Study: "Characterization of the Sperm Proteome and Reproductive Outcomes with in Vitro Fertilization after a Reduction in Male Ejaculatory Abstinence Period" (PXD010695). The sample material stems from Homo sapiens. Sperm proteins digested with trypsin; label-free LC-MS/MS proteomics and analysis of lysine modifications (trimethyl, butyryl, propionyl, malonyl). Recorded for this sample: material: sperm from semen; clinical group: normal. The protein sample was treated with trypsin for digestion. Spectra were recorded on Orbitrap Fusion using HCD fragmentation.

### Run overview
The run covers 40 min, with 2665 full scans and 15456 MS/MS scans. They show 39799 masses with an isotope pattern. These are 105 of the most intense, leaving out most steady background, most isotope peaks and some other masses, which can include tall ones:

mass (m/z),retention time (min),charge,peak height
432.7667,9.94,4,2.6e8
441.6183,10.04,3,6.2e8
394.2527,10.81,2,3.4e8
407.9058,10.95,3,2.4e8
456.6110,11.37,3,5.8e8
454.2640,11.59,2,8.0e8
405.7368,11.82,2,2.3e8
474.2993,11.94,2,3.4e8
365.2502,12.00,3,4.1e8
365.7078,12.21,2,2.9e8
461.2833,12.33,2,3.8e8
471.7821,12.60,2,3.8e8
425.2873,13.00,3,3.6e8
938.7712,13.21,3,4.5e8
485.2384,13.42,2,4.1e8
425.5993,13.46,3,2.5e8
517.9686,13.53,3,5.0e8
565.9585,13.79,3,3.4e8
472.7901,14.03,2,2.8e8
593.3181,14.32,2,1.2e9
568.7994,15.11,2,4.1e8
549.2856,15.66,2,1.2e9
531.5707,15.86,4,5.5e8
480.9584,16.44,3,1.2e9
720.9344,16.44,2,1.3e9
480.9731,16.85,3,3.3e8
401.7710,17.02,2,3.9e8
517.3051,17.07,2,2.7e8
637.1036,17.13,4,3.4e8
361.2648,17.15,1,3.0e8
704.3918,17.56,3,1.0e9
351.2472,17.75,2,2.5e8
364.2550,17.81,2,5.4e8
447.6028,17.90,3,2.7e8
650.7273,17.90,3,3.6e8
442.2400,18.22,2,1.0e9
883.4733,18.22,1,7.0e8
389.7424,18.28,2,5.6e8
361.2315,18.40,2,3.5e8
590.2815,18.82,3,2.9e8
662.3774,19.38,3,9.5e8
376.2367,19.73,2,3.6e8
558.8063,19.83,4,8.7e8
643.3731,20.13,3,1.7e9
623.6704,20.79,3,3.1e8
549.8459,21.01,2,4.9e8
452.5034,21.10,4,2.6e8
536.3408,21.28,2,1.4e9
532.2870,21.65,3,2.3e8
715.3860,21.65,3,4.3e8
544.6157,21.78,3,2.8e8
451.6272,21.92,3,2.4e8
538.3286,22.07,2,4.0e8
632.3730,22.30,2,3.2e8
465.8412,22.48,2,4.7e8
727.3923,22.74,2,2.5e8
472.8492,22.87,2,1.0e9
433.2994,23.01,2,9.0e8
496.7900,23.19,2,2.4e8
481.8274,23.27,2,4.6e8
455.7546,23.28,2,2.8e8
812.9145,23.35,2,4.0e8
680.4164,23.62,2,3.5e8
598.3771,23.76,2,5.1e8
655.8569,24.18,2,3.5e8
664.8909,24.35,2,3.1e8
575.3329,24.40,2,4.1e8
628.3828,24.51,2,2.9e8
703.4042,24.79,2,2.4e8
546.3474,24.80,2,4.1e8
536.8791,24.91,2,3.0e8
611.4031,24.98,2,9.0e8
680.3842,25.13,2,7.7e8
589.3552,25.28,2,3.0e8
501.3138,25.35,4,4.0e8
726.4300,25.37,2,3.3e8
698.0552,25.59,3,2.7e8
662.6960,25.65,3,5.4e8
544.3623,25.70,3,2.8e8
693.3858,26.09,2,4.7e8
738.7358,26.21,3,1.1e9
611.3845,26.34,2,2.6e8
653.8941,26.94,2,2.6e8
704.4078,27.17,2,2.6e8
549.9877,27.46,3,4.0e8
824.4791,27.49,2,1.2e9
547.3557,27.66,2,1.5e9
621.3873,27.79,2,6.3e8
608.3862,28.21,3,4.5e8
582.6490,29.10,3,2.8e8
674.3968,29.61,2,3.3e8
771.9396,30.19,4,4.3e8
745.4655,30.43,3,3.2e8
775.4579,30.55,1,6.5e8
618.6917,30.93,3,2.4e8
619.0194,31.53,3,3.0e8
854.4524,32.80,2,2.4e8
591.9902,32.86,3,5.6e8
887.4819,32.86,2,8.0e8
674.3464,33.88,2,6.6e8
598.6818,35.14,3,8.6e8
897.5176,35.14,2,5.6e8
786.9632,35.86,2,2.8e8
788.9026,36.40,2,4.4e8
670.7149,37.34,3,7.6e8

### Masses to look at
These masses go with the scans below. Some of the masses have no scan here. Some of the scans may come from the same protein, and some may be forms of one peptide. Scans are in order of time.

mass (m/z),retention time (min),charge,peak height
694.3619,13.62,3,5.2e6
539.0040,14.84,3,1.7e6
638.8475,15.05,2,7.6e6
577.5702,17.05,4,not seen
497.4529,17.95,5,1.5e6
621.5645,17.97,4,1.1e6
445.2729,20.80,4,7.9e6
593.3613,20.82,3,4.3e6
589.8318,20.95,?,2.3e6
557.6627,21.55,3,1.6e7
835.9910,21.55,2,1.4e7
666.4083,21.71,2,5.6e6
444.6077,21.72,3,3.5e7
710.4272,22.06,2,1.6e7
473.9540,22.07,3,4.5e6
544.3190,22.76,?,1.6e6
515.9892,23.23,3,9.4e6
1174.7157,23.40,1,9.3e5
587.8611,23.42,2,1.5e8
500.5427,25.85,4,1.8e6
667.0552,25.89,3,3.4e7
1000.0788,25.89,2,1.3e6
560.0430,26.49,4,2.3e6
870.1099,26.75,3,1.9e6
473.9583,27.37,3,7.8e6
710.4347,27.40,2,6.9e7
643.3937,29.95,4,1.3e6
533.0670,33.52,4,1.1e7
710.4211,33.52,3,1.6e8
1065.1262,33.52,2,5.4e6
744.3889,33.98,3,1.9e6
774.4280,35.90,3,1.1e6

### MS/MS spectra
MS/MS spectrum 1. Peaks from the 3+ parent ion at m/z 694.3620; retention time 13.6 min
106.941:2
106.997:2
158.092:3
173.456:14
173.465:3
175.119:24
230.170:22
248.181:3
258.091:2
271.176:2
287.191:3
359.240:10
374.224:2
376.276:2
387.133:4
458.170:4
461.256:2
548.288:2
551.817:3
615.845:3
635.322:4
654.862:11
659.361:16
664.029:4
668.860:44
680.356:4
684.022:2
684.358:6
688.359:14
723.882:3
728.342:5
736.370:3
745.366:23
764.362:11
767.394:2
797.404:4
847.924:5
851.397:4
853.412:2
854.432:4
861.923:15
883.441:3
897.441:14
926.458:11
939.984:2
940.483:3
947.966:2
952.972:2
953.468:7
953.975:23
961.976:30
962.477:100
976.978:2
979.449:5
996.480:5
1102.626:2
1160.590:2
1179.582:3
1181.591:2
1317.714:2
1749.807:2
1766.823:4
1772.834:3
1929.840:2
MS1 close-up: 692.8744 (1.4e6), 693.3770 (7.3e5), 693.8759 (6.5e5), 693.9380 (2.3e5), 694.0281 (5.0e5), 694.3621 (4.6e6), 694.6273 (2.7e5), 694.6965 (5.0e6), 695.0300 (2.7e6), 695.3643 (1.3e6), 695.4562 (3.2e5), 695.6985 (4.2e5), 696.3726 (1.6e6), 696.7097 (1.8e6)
Best match: [TMT6plex]-GSSSSESQK[TMT6plex]PC[Carbamidomethyl]EALR
Certainty: confident
Other candidates: none found
Interpreted peaks:
- y1-NH3, 158.092
- y1, 175.119
- cleaved tag, 230.170
- int(PC[Carbamidomethyl]), 258.091
- y2-NH3, 271.176
- b1, 287.191
- y3, 359.240
- b2, 374.224
- int(PC[Carbamidomethyl]E), 387.133
- int(PC[Carbamidomethyl]EA), 458.170
- b3, 461.256
- b4, 548.288
- y7 2+, 551.817
- y8 2+, 615.845
- b5, 635.322
- y9 2+, 659.361
- b9 2+, 668.860
- prec-H2O 3+, 688.359
- y10 2+, 723.882
- y6-NH3, 728.342
- a6, 736.370
- y6, 745.366
- b6, 764.362
- y11 2+, 767.394
- b11 2+, 797.404
- b7, 851.397
- b12-NH3 2+, 853.412
- y13 2+, 854.432
- b12 2+, 861.923
- b13 2+, 897.441
- b14 2+, 953.975
- b8, 979.449
- y7, 1102.626
- y9, 1317.714

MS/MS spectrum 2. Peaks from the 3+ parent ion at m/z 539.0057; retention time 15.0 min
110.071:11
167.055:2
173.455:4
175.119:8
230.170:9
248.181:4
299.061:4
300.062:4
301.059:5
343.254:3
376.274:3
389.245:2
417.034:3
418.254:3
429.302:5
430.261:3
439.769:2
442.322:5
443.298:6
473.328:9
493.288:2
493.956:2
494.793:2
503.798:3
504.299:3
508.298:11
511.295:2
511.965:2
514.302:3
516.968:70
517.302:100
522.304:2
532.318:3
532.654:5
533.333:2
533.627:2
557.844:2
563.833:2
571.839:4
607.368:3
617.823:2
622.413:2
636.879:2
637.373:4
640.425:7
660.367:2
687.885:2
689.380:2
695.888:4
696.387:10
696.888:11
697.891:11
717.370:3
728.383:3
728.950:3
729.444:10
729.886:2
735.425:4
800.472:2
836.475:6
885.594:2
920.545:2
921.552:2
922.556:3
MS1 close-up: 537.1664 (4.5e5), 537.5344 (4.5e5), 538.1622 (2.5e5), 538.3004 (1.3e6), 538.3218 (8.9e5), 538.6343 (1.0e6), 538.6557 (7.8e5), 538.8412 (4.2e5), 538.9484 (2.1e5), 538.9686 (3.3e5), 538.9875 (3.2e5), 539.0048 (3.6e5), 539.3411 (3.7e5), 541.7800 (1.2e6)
Best match: [TMT6plex]-IK[TMT6plex]GQPC[Carbamidomethyl]PK[TMT6plex]
Certainty: fairly confident
Other candidates: none found
Interpreted peaks:
- cleaved tag, 230.170
- b1, 343.254
- y1, 376.274
- b4 2+, 443.298
- y2, 473.328
- prec-NH3 3+, 533.333
- b6 2+, 571.839
- y7 2+, 636.879
- b4, 885.594

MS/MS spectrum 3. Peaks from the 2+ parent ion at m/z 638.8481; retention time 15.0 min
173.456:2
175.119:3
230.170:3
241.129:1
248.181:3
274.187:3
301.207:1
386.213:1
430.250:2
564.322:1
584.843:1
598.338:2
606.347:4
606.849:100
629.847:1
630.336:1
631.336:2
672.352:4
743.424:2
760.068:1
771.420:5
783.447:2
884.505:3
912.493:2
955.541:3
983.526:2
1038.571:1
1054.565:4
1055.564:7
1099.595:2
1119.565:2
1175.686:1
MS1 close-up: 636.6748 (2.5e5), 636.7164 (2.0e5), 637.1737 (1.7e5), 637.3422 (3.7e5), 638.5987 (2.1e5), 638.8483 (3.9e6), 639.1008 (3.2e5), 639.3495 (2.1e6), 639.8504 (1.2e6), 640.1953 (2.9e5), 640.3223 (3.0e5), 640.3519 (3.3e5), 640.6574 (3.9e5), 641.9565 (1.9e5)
Best match: [TMT6plex]-AENQVLAM[Oxidation]R
Certainty: fairly confident
Other candidates: none found
Interpreted peaks:
- y1, 175.119
- cleaved tag, 230.170
- b1, 301.207
- b2, 430.250
- prec-CH4SO 2+, 606.849
- prec-H2O 2+, 629.847
- prec-NH3 2+, 630.336
- b4, 672.352
- a5, 743.424
- b5, 771.420
- y7-CH4SO, 783.447
- b6, 884.505
- y8-CH4SO, 912.493
- b7, 955.541
- b8-CH4SO, 1038.571

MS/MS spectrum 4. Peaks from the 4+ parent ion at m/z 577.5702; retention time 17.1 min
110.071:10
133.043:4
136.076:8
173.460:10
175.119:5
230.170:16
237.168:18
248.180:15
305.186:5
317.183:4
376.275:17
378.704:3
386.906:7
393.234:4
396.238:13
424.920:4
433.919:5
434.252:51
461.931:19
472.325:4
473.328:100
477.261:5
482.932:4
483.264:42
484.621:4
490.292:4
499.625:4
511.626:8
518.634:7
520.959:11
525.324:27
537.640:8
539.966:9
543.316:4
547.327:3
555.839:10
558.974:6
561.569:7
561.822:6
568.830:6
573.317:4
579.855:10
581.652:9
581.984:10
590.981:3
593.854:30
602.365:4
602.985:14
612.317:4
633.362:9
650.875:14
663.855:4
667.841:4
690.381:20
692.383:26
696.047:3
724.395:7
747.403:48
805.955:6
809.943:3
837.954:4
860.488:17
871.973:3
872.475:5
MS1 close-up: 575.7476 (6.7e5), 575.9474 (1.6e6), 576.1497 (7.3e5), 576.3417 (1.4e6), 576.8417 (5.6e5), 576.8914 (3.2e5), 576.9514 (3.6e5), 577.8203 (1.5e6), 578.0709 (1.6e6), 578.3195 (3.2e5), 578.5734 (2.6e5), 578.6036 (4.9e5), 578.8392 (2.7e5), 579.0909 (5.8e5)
Best match: [TMT6plex]-YIADK[TMT6plex]HNM[Oxidation]LGGC[Carbamidomethyl]PK[TMT6plex]
Certainty: confident
Other candidates: none found
Interpreted peaks:
- imm(H), 110.071
- imm(C(cam)), 133.043
- imm(Y), 136.076
- cleaved tag, 230.170
- y2 2+, 237.168
- y3 2+, 317.183
- y1, 376.275
- b1, 393.234
- b6 3+, 396.238
- b7 3+, 434.252
- y2, 473.328
- b8 3+, 483.264
- b9 3+, 520.959
- b5 2+, 525.324
- b10 3+, 539.966
- b11 3+, 558.974
- prec-CH4SO 4+, 561.569
- prec-CH4SO 4+ M+1, 561.822
- prec-NH3 4+, 573.317
- b6 2+, 593.854
- b12 3+, 612.317
- y3, 633.362
- b7 2+, 650.875
- y4, 690.381
- b4, 692.383
- b8 2+, 724.395
- y5, 747.403
- b11 2+, 837.954
- y6, 860.488

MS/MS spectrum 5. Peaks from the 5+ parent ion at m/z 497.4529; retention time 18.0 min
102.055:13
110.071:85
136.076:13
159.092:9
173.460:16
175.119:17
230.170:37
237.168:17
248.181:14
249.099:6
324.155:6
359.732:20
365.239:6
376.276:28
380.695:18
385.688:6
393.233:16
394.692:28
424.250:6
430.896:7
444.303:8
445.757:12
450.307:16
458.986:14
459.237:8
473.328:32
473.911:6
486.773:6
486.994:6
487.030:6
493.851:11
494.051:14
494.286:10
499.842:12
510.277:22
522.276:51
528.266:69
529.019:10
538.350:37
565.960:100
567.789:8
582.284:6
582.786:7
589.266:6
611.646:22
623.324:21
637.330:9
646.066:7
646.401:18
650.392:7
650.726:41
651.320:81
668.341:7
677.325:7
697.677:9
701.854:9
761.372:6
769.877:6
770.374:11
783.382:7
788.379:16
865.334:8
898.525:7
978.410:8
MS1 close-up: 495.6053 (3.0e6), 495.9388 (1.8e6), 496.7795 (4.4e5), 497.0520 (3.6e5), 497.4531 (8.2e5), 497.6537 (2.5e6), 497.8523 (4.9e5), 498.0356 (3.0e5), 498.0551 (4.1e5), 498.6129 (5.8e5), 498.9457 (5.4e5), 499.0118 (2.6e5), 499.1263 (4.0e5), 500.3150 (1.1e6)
Best match: [TMT6plex]-YEEHLYERDEGDK[TMT6plex]WR
Certainty: confident
Other candidates: none found
Interpreted peaks:
- imm(E), 102.055
- imm(H), 110.071
- imm(Y), 136.076
- imm(W), 159.092
- y1, 175.119
- cleaved tag, 230.170
- y3 2+, 359.732
- a1, 365.239
- b4-H2O 2+, 385.688
- b1, 393.233
- b4 2+, 394.692
- y8 3+, 430.896
- y5 2+, 445.757
- y9 3+, 473.911
- prec-H2O 5+, 493.851
- prec-NH3 5+, 494.051
- a2, 494.286
- y6 2+, 510.277
- b2, 522.276
- y10 3+, 528.266
- y11 3+, 565.960
- y7 2+, 567.789
- b12 3+, 589.266
- y12 3+, 611.646
- a3, 623.324
- y8-NH3 2+, 637.330
- b3, 651.320
- y14 3+, 697.677
- y9-NH3 2+, 701.854
- b14 3+, 770.374
- y10-NH3 2+, 783.382
- b4, 788.379

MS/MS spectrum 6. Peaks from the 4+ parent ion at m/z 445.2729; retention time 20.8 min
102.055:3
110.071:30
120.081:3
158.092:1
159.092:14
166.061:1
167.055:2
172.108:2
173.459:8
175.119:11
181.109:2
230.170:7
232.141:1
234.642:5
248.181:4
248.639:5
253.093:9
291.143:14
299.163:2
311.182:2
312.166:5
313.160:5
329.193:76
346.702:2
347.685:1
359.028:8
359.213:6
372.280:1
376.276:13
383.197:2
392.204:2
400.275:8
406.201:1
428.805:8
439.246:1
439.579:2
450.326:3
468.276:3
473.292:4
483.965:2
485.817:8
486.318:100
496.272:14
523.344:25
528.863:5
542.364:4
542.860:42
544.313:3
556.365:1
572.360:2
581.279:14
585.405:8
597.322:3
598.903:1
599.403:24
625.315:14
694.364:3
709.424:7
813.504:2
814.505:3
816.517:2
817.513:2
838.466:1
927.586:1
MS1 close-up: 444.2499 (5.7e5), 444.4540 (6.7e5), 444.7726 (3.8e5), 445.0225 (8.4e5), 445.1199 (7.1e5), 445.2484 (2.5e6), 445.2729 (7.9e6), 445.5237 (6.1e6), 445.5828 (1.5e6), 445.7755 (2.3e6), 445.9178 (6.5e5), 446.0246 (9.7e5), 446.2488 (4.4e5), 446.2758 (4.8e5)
Best match: [TMT6plex]-GIVK[TMT6plex]DIIHDPGR
Certainty: confident
Other candidates: none found
Interpreted peaks:
- imm(H), 110.071
- y1-NH3, 158.092
- y1, 175.119
- cleaved tag, 230.170
- y2, 232.141
- int(HD), 253.093
- y5 2+, 291.143
- y3-H2O, 311.182
- y3-NH3, 312.166
- y3, 329.193
- y6 2+, 347.685
- a2, 372.280
- b2, 400.275
- b4 2+, 428.805
- int(K[TMT6plex]D), 473.292
- b9 3+, 483.965
- b5 2+, 486.318
- b6 2+, 542.860
- int(VK[TMT6plex]D), 572.360
- y5, 581.279
- b7 2+, 599.403
- y6, 694.364

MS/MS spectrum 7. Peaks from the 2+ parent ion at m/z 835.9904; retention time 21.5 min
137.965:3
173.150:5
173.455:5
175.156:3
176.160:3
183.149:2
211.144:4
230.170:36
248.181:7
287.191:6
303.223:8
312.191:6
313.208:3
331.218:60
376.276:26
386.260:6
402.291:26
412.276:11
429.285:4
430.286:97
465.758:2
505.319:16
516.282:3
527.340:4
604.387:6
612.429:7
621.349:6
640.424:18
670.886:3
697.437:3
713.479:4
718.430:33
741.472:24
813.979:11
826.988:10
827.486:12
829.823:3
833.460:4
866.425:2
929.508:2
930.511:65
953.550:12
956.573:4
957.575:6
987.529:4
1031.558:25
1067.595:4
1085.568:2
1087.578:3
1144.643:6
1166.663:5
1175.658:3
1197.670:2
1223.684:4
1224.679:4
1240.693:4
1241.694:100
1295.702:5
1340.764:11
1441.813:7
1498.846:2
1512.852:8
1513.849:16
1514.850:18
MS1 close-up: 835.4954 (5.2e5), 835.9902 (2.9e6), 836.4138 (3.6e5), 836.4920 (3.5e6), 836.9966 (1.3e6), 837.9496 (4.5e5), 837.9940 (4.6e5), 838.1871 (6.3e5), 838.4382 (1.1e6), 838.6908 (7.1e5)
Best match: [TMT6plex]-TVPITPDNVEK[TMT6plex]
Certainty: confident
Other candidates: none found
Interpreted peaks:
- int(PI-CO), 183.149
- int(PI), 211.144
- cleaved tag, 230.170
- a1, 303.223
- int(PIT), 312.191
- b1, 331.218
- y1, 376.276
- a2, 402.291
- b2-H2O, 412.276
- b2, 430.286
- y6 2+, 465.758
- y2, 505.319
- y7 2+, 516.282
- b3, 527.340
- y3, 604.387
- a4, 612.429
- y9 2+, 621.349
- b4, 640.424
- y10 2+, 670.886
- a5, 713.479
- y4, 718.430
- b5, 741.472
- prec-H2O 2+, 826.988
- prec-H2O 2+ M+1, 827.486
- y5, 833.460
- y6, 930.511
- b7, 953.550
- y7, 1031.558
- b8, 1067.595
- y8, 1144.643
- b9, 1166.663
- y9-H2O, 1223.684
- y9-NH3, 1224.679
- y9, 1241.694
- b10, 1295.702
- y10, 1340.764

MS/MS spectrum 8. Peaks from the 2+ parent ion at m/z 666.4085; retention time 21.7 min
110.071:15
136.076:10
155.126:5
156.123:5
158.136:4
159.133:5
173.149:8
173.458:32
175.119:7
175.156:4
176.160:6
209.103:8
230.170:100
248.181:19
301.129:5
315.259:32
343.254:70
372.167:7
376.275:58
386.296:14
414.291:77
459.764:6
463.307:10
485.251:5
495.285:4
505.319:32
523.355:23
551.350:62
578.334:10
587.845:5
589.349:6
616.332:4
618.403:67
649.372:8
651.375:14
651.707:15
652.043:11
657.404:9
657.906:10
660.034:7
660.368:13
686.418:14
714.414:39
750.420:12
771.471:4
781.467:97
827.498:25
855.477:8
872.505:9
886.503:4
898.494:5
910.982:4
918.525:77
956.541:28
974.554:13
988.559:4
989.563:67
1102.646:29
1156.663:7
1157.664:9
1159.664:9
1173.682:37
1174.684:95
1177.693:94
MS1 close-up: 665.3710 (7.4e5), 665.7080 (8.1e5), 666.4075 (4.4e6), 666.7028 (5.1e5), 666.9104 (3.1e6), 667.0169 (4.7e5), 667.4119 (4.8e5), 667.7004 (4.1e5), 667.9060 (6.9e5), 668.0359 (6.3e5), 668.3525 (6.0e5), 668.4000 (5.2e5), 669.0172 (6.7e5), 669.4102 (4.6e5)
Best match: [TMT6plex]-LAHYLEK[TMT6plex]
Certainty: confident
Other candidates: none found
Interpreted peaks:
- imm(H), 110.071
- imm(Y), 136.076
- int(AH), 209.103
- cleaved tag, 230.170
- int(HY), 301.129
- a1, 315.259
- b1, 343.254
- int(AHY), 372.167
- y1, 376.275
- a2, 386.296
- b2, 414.291
- y5 2+, 459.764
- int(AHYL), 485.251
- y6 2+, 495.285
- y2, 505.319
- a3, 523.355
- b3, 551.350
- y3, 618.403
- prec-H2O 2+, 657.404
- prec-H2O 2+ M+1, 657.906
- a4, 686.418
- b4, 714.414
- y4, 781.467
- b5, 827.498
- y5, 918.525
- b6, 956.541
- y6, 989.563

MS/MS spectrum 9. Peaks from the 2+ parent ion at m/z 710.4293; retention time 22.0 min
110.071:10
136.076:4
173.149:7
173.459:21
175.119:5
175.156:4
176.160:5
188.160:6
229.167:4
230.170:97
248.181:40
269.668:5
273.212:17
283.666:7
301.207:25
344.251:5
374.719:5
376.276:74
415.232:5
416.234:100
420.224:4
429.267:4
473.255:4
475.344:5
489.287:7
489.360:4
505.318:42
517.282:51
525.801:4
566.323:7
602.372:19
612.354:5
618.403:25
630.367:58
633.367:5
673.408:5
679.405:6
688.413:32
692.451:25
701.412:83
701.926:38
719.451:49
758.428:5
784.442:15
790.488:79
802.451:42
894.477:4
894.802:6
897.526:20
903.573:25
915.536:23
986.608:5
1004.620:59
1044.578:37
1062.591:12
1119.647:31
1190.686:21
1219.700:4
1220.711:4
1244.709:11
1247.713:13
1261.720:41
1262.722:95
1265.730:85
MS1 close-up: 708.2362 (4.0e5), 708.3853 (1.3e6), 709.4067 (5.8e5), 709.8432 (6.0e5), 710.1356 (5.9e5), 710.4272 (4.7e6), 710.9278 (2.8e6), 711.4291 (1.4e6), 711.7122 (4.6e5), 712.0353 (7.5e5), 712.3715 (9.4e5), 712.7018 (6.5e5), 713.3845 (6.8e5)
Best match: [TMT6plex]-ADTIATIEK[TMT6plex]
Certainty: confident
Other candidates: none found
Interpreted peaks:
- cleaved tag, 230.170
- a1, 273.212
- b1, 301.207
- y1, 376.276
- b2, 416.234
- a3, 489.287
- y2, 505.318
- b3, 517.282
- a4, 602.372
- b4-H2O, 612.354
- y3, 618.403
- b4, 630.367
- y4, 719.451
- b6-H2O, 784.442
- y5, 790.488
- b6, 802.451
- b7-H2O, 897.526
- y6, 903.573
- b7, 915.536
- y7-H2O, 986.608
- y7, 1004.620
- b8, 1044.578
- y8, 1119.647

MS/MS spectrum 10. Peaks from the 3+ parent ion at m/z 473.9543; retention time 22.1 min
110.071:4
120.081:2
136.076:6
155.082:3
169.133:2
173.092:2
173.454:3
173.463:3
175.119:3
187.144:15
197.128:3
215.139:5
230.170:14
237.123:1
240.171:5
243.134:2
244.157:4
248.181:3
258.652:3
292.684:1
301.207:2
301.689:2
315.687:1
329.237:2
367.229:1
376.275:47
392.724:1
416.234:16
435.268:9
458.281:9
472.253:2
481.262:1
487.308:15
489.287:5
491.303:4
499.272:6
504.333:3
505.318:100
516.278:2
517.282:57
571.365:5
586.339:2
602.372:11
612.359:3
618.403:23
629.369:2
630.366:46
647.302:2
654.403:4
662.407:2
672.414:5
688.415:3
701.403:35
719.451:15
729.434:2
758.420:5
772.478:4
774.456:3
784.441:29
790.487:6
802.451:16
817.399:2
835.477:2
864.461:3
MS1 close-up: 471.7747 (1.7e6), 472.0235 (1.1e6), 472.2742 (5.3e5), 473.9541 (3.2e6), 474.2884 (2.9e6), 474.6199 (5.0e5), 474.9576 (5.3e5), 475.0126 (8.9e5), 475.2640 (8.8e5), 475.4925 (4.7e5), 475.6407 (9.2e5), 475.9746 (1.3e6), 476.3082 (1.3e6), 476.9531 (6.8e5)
The same neutral mass as scan 9, at another charge and at about the same time. Shared peaks include that scan's b3, b4, b6, y1, y2, y3, y4 and y5.
Best match: [TMT6plex]-ADTIATIEK[TMT6plex]
Certainty: confident
Other candidates: none found
Interpreted peaks:
- int(AT-H2O), 155.082
- int(AT), 173.092
- int(TI-CO), 187.144
- int(TI-H2O), 197.128
- int(TI), 215.139
- cleaved tag, 230.170
- int(IE), 243.134
- y2-H2O 2+, 244.157
- b1, 301.207
- y1, 376.275
- b2, 416.234
- y2-H2O, 487.308
- a3, 489.287
- b3-H2O, 499.272
- y2, 505.318
- b3, 517.282
- a4, 602.372
- b4-H2O, 612.359
- y3, 618.403
- b4, 630.366
- b5, 701.403
- y4, 719.451
- y5-H2O, 772.478
- a6, 774.456
- b6-H2O, 784.441
- y5, 790.487
- b6, 802.451

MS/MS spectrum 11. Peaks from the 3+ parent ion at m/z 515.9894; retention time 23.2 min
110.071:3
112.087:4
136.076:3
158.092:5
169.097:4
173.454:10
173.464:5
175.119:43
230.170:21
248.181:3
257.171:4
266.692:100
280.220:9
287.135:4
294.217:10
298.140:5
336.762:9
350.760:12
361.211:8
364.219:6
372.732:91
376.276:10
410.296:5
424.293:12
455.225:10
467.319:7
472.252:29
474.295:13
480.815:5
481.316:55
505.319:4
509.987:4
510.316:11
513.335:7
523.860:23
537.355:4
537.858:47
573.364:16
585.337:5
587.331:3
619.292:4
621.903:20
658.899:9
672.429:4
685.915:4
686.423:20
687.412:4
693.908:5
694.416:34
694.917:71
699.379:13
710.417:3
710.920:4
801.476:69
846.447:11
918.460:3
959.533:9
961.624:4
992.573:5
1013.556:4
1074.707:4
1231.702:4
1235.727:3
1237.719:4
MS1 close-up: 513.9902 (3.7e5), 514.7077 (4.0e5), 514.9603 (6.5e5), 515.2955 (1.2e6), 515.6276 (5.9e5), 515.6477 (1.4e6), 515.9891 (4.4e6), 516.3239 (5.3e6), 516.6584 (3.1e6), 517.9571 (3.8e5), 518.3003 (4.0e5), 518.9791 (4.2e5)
Best match: [TMT6plex]-K[TMT6plex]LFNIPAER
Certainty: confident
Other candidates: none found
Interpreted peaks:
- imm(R-NH3), 112.087
- y1-NH3, 158.092
- y1, 175.119
- cleaved tag, 230.170
- y2-NH3, 287.135
- b1 2+, 294.217
- int(PAE), 298.140
- b2 2+, 350.760
- b3 2+, 424.293
- y4-NH3, 455.225
- y4, 472.252
- b4 2+, 481.316
- prec-H2O 3+, 509.987
- prec-NH3 3+, 510.316
- b5 2+, 537.858
- y5, 585.337
- b7 2+, 621.903
- b8 2+, 686.423
- y6, 699.379
- y7, 846.447
- y8, 959.533
- b4, 961.624
- b5, 1074.707

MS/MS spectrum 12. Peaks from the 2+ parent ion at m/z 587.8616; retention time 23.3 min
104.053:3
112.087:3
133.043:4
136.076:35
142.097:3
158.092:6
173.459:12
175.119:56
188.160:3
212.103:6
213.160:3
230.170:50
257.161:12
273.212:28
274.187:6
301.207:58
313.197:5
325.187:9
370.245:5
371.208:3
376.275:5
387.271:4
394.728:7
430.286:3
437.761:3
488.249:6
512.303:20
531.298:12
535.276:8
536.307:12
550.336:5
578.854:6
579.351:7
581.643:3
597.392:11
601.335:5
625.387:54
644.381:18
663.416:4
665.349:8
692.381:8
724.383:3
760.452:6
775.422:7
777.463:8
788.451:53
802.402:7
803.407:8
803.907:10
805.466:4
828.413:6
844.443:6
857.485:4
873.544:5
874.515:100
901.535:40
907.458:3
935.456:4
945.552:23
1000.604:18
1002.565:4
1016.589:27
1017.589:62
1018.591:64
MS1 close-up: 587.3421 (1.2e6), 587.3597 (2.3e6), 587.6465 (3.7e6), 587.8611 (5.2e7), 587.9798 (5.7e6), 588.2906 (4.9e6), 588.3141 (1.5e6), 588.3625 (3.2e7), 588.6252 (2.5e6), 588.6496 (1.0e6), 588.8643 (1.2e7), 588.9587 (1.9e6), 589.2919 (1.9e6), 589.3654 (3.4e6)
Best match: [TMT6plex]-APNIYLVR
Certainty: confident
Other candidates: none found
Interpreted peaks:
- imm(R-NH3), 112.087
- imm(Y), 136.076
- y1-NH3, 158.092
- y1, 175.119
- int(PN), 212.103
- int(LV), 213.160
- cleaved tag, 230.170
- y2-NH3, 257.161
- a1, 273.212
- y2, 274.187
- b1, 301.207
- int(PNI), 325.187
- y3-NH3, 370.245
- y3, 387.271
- y7 2+, 437.761
- int(PNIY), 488.249
- b3, 512.303
- y4, 550.336
- prec-H2O 2+, 578.854
- prec-NH3 2+, 579.351
- a4, 597.392
- int(PNIYL), 601.335
- b4, 625.387
- y5, 663.416
- a5, 760.452
- y6, 777.463
- b5, 788.451
- y7-NH3, 857.485
- a6, 873.544
- y7, 874.515
- b6, 901.535
- b7, 1000.604

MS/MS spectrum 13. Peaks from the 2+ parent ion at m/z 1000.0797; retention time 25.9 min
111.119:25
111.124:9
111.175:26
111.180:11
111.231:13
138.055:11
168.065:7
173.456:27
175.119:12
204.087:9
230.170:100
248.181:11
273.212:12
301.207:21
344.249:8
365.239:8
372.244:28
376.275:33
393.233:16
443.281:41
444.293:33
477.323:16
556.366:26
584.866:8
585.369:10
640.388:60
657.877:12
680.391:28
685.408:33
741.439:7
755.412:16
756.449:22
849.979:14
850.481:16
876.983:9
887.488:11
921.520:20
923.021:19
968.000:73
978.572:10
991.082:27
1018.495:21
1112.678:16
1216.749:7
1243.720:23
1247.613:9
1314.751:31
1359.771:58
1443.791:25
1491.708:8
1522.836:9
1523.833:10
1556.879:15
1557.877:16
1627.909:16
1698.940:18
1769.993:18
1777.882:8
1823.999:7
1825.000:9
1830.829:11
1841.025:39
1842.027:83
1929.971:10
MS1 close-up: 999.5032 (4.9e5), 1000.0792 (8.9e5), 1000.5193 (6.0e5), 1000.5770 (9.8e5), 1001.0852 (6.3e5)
Best match: [TMT6plex]-AAALEAMK[TMT6plex]DYTK[TMT6plex]
Certainty: confident
Other candidates: none found
Interpreted peaks:
- cleaved tag, 230.170
- a1, 273.212
- b1, 301.207
- a2, 344.249
- b2, 372.244
- y1, 376.275
- b3, 443.281
- y2, 477.323
- b4, 556.366
- y3, 640.388
- y7 2+, 657.877
- b9 2+, 680.391
- b5, 685.408
- y4, 755.412
- b6, 756.449
- y11 2+, 849.979
- y11 2+ M+1, 850.481
- b7, 887.488
- prec-H2O 2+, 991.082
- y5, 1112.678
- y6, 1243.720
- y7, 1314.751
- b9, 1359.771
- y8, 1443.791
- b10, 1522.836
- b10 M+1, 1523.833
- y9, 1556.879
- y9 M+1, 1557.877
- y10, 1627.909
- y11, 1698.940

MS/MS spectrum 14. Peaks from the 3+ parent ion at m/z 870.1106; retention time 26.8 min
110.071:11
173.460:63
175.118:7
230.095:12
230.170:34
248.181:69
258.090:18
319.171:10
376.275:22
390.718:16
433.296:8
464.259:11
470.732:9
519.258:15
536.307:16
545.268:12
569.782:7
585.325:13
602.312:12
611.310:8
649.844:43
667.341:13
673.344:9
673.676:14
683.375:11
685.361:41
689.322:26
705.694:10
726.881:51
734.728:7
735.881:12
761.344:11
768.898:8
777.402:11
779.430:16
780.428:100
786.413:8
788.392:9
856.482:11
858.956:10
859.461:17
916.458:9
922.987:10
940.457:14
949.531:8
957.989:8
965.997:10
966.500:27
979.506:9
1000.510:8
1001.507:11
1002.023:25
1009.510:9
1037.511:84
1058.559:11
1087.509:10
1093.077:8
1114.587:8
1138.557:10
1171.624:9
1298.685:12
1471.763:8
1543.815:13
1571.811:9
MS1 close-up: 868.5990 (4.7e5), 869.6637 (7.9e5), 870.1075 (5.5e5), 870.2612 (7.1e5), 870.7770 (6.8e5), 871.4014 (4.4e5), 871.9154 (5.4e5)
Best match: [TMT6plex]-RPDISEIEEATTPC[Carbamidomethyl]PFC[Carbamidomethyl]K[TMT6plex]
Certainty: confident
Other candidates: none found
Interpreted peaks:
- int(PC[Carbamidomethyl]-CO), 230.095
- cleaved tag, 230.170
- int(PC[Carbamidomethyl]), 258.090
- y1, 376.275
- y4 2+, 390.718
- b6 2+, 464.259
- y5 2+, 470.732
- y6 2+, 519.258
- y2, 536.307
- y7 2+, 569.782
- b8 2+, 585.325
- b9 2+, 649.844
- y3, 683.375
- b10 2+, 685.361
- b11-H2O 2+, 726.881
- b11 2+, 735.881
- b12-H2O 2+, 777.402
- y4, 780.428
- b12 2+, 786.413
- y5, 940.457
- y6, 1037.511
- y7, 1138.557
- b9, 1298.685
- a12, 1543.815
- b12, 1571.811

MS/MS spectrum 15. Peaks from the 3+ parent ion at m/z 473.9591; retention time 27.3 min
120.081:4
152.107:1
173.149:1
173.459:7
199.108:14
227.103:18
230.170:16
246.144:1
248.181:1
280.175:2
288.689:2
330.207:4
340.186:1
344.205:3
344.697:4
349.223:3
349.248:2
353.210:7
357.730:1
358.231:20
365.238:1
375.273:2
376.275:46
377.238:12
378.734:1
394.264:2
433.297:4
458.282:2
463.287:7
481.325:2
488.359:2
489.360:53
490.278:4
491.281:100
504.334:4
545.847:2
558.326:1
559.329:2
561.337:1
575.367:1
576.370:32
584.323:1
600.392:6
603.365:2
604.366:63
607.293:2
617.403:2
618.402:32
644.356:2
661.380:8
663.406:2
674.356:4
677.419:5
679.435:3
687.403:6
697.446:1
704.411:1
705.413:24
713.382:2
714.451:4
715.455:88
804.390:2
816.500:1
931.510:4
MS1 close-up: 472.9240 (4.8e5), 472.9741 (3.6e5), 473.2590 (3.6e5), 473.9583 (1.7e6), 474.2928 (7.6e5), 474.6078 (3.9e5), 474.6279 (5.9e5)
Best match: [TMT6plex]-FNITPEIK[TMT6plex]
Certainty: confident
Other candidates: none found
Interpreted peaks:
- imm(F), 120.081
- int(TP), 199.108
- int(PE), 227.103
- cleaved tag, 230.170
- int(PEI), 340.186
- y4-H2O 2+, 349.223
- y4 2+, 358.231
- y1, 376.275
- b1, 377.238
- a2, 463.287
- y2, 489.360
- b2, 491.281
- a3, 576.370
- y3-H2O, 600.392
- b3, 604.366
- y3, 618.402
- a4, 677.419
- b4-H2O, 687.403
- y4-H2O, 697.446
- b4, 705.413
- y4, 715.455
- y5, 816.500
- b6, 931.510

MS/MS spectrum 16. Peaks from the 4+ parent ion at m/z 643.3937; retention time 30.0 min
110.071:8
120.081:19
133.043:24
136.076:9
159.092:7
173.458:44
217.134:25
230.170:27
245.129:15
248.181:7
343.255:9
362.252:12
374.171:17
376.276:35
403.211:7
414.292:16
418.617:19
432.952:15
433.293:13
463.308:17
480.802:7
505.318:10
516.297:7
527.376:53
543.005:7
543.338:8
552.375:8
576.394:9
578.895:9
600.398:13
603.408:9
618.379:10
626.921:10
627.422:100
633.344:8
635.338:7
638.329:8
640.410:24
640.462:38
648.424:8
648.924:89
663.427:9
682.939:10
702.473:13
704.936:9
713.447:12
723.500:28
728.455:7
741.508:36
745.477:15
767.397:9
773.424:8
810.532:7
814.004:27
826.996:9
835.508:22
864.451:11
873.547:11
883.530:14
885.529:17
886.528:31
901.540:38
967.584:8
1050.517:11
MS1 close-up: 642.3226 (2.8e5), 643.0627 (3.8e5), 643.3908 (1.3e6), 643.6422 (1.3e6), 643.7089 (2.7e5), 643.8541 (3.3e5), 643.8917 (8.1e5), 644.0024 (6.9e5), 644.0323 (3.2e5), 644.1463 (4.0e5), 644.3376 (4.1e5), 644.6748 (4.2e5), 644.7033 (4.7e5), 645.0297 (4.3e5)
Best match: none found
Some peaks fit a peptide that may have been co-isolated: [TMT6plex]-IFQMDEGLNHIMPR, 3+, precursor 644.00. Ions: y3 403.211, y4 516.297, b3 618.379, y6 767.397, b5 864.451, b7 1050.517

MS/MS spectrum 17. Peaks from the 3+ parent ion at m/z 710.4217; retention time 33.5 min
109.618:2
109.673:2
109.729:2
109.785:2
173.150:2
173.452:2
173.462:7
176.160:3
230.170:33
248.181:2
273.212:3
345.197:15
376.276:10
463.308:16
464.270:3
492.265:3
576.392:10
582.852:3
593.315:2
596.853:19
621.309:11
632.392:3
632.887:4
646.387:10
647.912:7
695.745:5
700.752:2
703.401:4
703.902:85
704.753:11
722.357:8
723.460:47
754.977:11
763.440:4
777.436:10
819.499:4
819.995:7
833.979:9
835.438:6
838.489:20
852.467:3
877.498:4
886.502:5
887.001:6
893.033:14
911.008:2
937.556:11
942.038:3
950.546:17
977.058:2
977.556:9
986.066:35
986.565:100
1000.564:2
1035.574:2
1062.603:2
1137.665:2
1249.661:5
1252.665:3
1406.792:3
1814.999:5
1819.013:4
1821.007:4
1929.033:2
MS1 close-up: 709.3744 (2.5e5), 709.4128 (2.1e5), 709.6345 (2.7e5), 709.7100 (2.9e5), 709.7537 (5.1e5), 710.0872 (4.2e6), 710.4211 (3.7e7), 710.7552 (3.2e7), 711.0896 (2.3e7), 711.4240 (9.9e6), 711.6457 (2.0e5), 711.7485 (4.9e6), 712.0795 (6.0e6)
Best match: [TMT6plex]-DFETLK[TMT6plex]VDFLSK[TMT6plex]
Certainty: confident
Other candidates: none found
Interpreted peaks:
- cleaved tag, 230.170
- b1, 345.197
- y1, 376.276
- y2, 463.308
- a2, 464.270
- b2, 492.265
- y3, 576.392
- a3, 593.315
- b6 2+, 596.853
- b3, 621.309
- b7 2+, 646.387
- y7 2+, 647.912
- b8 2+, 703.902
- b4, 722.357
- y4, 723.460
- y9 2+, 754.977
- b9 2+, 777.436
- y10 2+, 819.499
- y10 2+ M+1, 819.995
- b10 2+, 833.979
- b5, 835.438
- y5, 838.489
- b11 2+, 877.498
- y11 2+, 893.033
- y6, 937.556
- b8, 1406.792

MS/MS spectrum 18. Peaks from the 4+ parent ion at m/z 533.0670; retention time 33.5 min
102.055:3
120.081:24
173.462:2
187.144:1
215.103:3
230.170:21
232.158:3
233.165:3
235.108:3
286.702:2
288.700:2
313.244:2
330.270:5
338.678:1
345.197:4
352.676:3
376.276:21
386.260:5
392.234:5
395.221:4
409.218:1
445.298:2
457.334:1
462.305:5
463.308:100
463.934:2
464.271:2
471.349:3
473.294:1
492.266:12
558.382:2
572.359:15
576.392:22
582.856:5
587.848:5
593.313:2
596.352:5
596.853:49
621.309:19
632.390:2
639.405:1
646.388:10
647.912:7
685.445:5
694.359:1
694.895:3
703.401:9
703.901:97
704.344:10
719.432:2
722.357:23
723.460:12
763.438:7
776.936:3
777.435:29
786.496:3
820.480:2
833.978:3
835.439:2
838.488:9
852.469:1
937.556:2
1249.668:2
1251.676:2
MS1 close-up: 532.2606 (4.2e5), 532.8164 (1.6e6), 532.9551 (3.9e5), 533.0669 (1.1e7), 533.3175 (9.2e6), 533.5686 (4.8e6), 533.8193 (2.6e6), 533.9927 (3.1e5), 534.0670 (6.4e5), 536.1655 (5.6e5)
The same neutral mass as scan 17, at another charge and at about the same time. The peaks in common include scan 17's b10 2+, y1, y2, y3, y4, y5, y6 and y7 2+.
Best match: [TMT6plex]-DFETLK[TMT6plex]VDFLSK[TMT6plex]
Certainty: confident
Other candidates: none found
Interpreted peaks:
- imm(E), 102.055
- imm(F), 120.081
- int(VD), 215.103
- cleaved tag, 230.170
- y2 2+, 232.158
- y3 2+, 288.700
- b1, 345.197
- y1, 376.276
- y2-H2O, 445.298
- int(K[TMT6plex]V), 457.334
- y2, 463.308
- a2, 464.271
- int(LK[TMT6plex]), 471.349
- b2, 492.266
- y3-H2O, 558.382
- int(K[TMT6plex]VD), 572.359
- y3, 576.392
- b6-H2O 2+, 587.848
- a3, 593.313
- b6 2+, 596.853
- b3, 621.309
- b7 2+, 646.388
- y7 2+, 647.912
- int(LK[TMT6plex]VD), 685.445
- a4, 694.359
- b8-H2O 2+, 694.895
- b8 2+, 703.901
- b4-H2O, 704.344
- int(K[TMT6plex]VDF), 719.432
- b4, 722.357
- y4, 723.460
- b9 2+, 777.435
- y5-H2O, 820.480
- b10 2+, 833.978
- b5, 835.439
- y5, 838.488
- y6, 937.556

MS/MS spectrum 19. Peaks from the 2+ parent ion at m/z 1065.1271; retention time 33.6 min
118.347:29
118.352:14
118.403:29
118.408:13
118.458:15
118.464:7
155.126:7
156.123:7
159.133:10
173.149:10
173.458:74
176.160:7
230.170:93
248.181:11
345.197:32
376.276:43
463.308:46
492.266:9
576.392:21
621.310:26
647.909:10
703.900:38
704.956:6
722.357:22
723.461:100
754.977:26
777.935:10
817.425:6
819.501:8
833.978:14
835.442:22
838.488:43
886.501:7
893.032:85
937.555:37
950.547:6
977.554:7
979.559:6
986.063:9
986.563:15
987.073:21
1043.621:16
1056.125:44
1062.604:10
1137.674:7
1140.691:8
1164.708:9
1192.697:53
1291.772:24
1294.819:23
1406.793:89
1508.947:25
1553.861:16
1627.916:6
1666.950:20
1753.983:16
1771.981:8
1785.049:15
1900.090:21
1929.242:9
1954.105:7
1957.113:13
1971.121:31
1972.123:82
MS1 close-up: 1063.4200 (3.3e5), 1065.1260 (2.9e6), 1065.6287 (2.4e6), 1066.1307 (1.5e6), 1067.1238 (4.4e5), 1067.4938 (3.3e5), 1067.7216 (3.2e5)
The same neutral mass as scan 18, in a different charge state and at about the same time. The peaks in common include scan 18's b10 2+, y1, y2, y3, y4, y5, y6 and y7 2+.
Best match: [TMT6plex]-DFETLK[TMT6plex]VDFLSK[TMT6plex]
Certainty: confident
Other candidates: none found
Interpreted peaks:
- cleaved tag, 230.170
- b1, 345.197
- y1, 376.276
- y2, 463.308
- b2, 492.266
- y3, 576.392
- b3, 621.310
- y7 2+, 647.909
- b8 2+, 703.900
- b4, 722.357
- y4, 723.461
- y9 2+, 754.977
- b5-H2O, 817.425
- y10 2+, 819.501
- b10 2+, 833.978
- b5, 835.442
- y5, 838.488
- y11 2+, 893.032
- y6, 937.555
- prec-H2O 2+, 1056.125
- a6, 1164.708
- b6, 1192.697
- b7, 1291.772
- y7, 1294.819
- b8, 1406.793
- y9, 1508.947
- b9, 1553.861
- b10, 1666.950
- b11, 1753.983
- y11, 1785.049

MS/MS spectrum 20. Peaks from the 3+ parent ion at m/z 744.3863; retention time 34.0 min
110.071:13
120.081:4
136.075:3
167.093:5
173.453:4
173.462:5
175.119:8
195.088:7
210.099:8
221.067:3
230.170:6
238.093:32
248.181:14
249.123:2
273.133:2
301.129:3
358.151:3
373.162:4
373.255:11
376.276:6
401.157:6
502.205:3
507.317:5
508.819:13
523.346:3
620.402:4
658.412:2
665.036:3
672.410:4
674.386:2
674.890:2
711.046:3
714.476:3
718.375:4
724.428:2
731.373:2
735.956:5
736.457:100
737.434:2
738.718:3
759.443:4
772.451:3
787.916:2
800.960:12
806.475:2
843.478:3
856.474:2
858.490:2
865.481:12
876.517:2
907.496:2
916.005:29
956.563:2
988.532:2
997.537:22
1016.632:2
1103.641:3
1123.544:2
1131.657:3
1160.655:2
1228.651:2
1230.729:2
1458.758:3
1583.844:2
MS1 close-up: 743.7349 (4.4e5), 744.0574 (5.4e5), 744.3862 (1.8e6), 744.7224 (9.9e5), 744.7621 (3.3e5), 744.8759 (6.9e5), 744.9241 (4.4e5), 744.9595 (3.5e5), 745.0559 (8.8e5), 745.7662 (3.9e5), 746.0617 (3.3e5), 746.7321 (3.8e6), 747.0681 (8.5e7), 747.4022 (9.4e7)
Best match: no reliable match

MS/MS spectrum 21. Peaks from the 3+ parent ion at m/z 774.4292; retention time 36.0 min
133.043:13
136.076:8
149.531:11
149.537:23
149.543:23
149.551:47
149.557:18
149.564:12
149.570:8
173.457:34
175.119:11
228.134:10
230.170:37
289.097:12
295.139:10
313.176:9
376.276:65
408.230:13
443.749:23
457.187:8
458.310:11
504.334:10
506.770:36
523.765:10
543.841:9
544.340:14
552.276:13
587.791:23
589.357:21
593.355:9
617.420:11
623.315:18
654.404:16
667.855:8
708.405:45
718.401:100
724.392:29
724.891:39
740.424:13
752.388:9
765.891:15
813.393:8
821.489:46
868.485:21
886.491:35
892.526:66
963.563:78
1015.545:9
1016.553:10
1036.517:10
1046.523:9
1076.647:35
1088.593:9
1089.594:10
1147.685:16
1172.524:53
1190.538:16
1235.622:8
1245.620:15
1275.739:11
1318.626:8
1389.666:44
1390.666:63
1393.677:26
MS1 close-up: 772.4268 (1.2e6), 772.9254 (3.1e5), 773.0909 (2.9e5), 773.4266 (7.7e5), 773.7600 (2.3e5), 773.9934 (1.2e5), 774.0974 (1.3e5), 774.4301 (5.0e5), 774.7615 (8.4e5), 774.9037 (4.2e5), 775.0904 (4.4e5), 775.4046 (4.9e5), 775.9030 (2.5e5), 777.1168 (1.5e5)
Best match: [TMT6plex]-M[Oxidation]LVEPAC[Carbamidomethyl]GAALAAIYSGLLR
Certainty: fairly confident
Other candidates: none found
Interpreted peaks:
- imm(C(cam)), 133.043
- imm(Y), 136.076
- y1, 175.119
- cleaved tag, 230.170
- int(AC[Carbamidomethyl]G), 289.097
- int(PAC[Carbamidomethyl]GA), 457.187
- y4, 458.310
- b3, 589.357
- b4-CH4SO, 654.404
- y6, 708.405
- b4, 718.401
- y7, 821.489
- b6-H2O, 868.485
- b6, 886.491
- y8, 892.526
- y9, 963.563
- b7, 1046.523
- y10, 1076.647
- y11, 1147.685
- b10, 1245.620
- y13, 1275.739

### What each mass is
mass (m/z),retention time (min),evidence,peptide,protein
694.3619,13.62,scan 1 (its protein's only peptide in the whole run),[TMT6plex]-GSSSSESQK[TMT6plex]PC[Carbamidomethyl]EALR,CAMKK2 (rests on one peptide)
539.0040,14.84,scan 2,[TMT6plex]-IK[TMT6plex]GQPC[Carbamidomethyl]PK[TMT6plex],USP4
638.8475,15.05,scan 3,[TMT6plex]-AENQVLAM[Oxidation]R,BCAP31
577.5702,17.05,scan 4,[TMT6plex]-YIADK[TMT6plex]HNM[Oxidation]LGGC[Carbamidomethyl]PK[TMT6plex],Glutathione S-transferase class-mu 26 kDa isozyme (P08515)
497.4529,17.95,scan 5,[TMT6plex]-YEEHLYERDEGDK[TMT6plex]WR,Glutathione S-transferase class-mu 26 kDa isozyme (P08515)
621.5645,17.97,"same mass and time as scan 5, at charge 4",[TMT6plex]-YEEHLYERDEGDK[TMT6plex]WR,Glutathione S-transferase class-mu 26 kDa isozyme (P08515)
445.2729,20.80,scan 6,[TMT6plex]-GIVK[TMT6plex]DIIHDPGR,RPL8
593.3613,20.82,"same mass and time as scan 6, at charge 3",[TMT6plex]-GIVK[TMT6plex]DIIHDPGR,RPL8
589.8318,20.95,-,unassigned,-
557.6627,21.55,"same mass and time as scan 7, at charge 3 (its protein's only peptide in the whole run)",[TMT6plex]-TVPITPDNVEK[TMT6plex],KLHL10 (rests on one peptide)
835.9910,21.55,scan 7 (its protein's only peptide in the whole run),[TMT6plex]-TVPITPDNVEK[TMT6plex],KLHL10 (rests on one peptide)
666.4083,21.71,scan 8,[TMT6plex]-LAHYLEK[TMT6plex],CRAT
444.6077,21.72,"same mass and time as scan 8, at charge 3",[TMT6plex]-LAHYLEK[TMT6plex],CRAT
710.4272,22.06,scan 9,[TMT6plex]-ADTIATIEK[TMT6plex],USP4
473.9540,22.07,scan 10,[TMT6plex]-ADTIATIEK[TMT6plex],USP4
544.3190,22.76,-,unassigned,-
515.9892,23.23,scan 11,[TMT6plex]-K[TMT6plex]LFNIPAER,USP4
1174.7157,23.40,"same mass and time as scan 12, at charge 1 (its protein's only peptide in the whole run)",[TMT6plex]-APNIYLVR,SYPL1 (rests on one peptide)
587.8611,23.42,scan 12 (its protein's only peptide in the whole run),[TMT6plex]-APNIYLVR,SYPL1 (rests on one peptide)
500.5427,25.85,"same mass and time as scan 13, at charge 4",[TMT6plex]-AAALEAMK[TMT6plex]DYTK[TMT6plex],STIP1
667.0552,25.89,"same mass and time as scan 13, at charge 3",[TMT6plex]-AAALEAMK[TMT6plex]DYTK[TMT6plex],STIP1
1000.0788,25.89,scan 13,[TMT6plex]-AAALEAMK[TMT6plex]DYTK[TMT6plex],STIP1
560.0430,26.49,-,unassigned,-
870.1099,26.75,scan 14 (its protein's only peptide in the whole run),[TMT6plex]-RPDISEIEEATTPC[Carbamidomethyl]PFC[Carbamidomethyl]K[TMT6plex],WDR19 (rests on one peptide)
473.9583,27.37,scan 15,[TMT6plex]-FNITPEIK[TMT6plex],CRAT
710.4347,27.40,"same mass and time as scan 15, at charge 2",[TMT6plex]-FNITPEIK[TMT6plex],CRAT
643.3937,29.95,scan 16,unassigned,-
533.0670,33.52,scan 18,[TMT6plex]-DFETLK[TMT6plex]VDFLSK[TMT6plex],Glutathione S-transferase class-mu 26 kDa isozyme (P08515)
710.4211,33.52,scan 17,[TMT6plex]-DFETLK[TMT6plex]VDFLSK[TMT6plex],Glutathione S-transferase class-mu 26 kDa isozyme (P08515)
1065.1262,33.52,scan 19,[TMT6plex]-DFETLK[TMT6plex]VDFLSK[TMT6plex],Glutathione S-transferase class-mu 26 kDa isozyme (P08515)
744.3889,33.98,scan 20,unassigned,-
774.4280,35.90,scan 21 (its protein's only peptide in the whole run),[TMT6plex]-M[Oxidation]LVEPAC[Carbamidomethyl]GAALAAIYSGLLR,SDSL (rests on one peptide)

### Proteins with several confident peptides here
- Scans 2, 9, 10 and 11: 3 peptides of Ubiquitin carboxyl-terminal hydrolase 4 (USP4, Q13107). These scans cover residues 159-167, 171-179 and 697-704 of its 963 residues.
- Scans 4, 5, 17, 18 and 19: 3 peptides of Glutathione S-transferase class-mu 26 kDa isozyme (P08515, Schistosoma japonicum). These scans cover residues 28-42, 74-87 and 114-125 of its 218 residues.
- Scans 8 and 15: 2 peptides of Carnitine O-acetyltransferase (CRAT, P43155). These scans cover residues 383-390 and 603-609 of its 626 residues.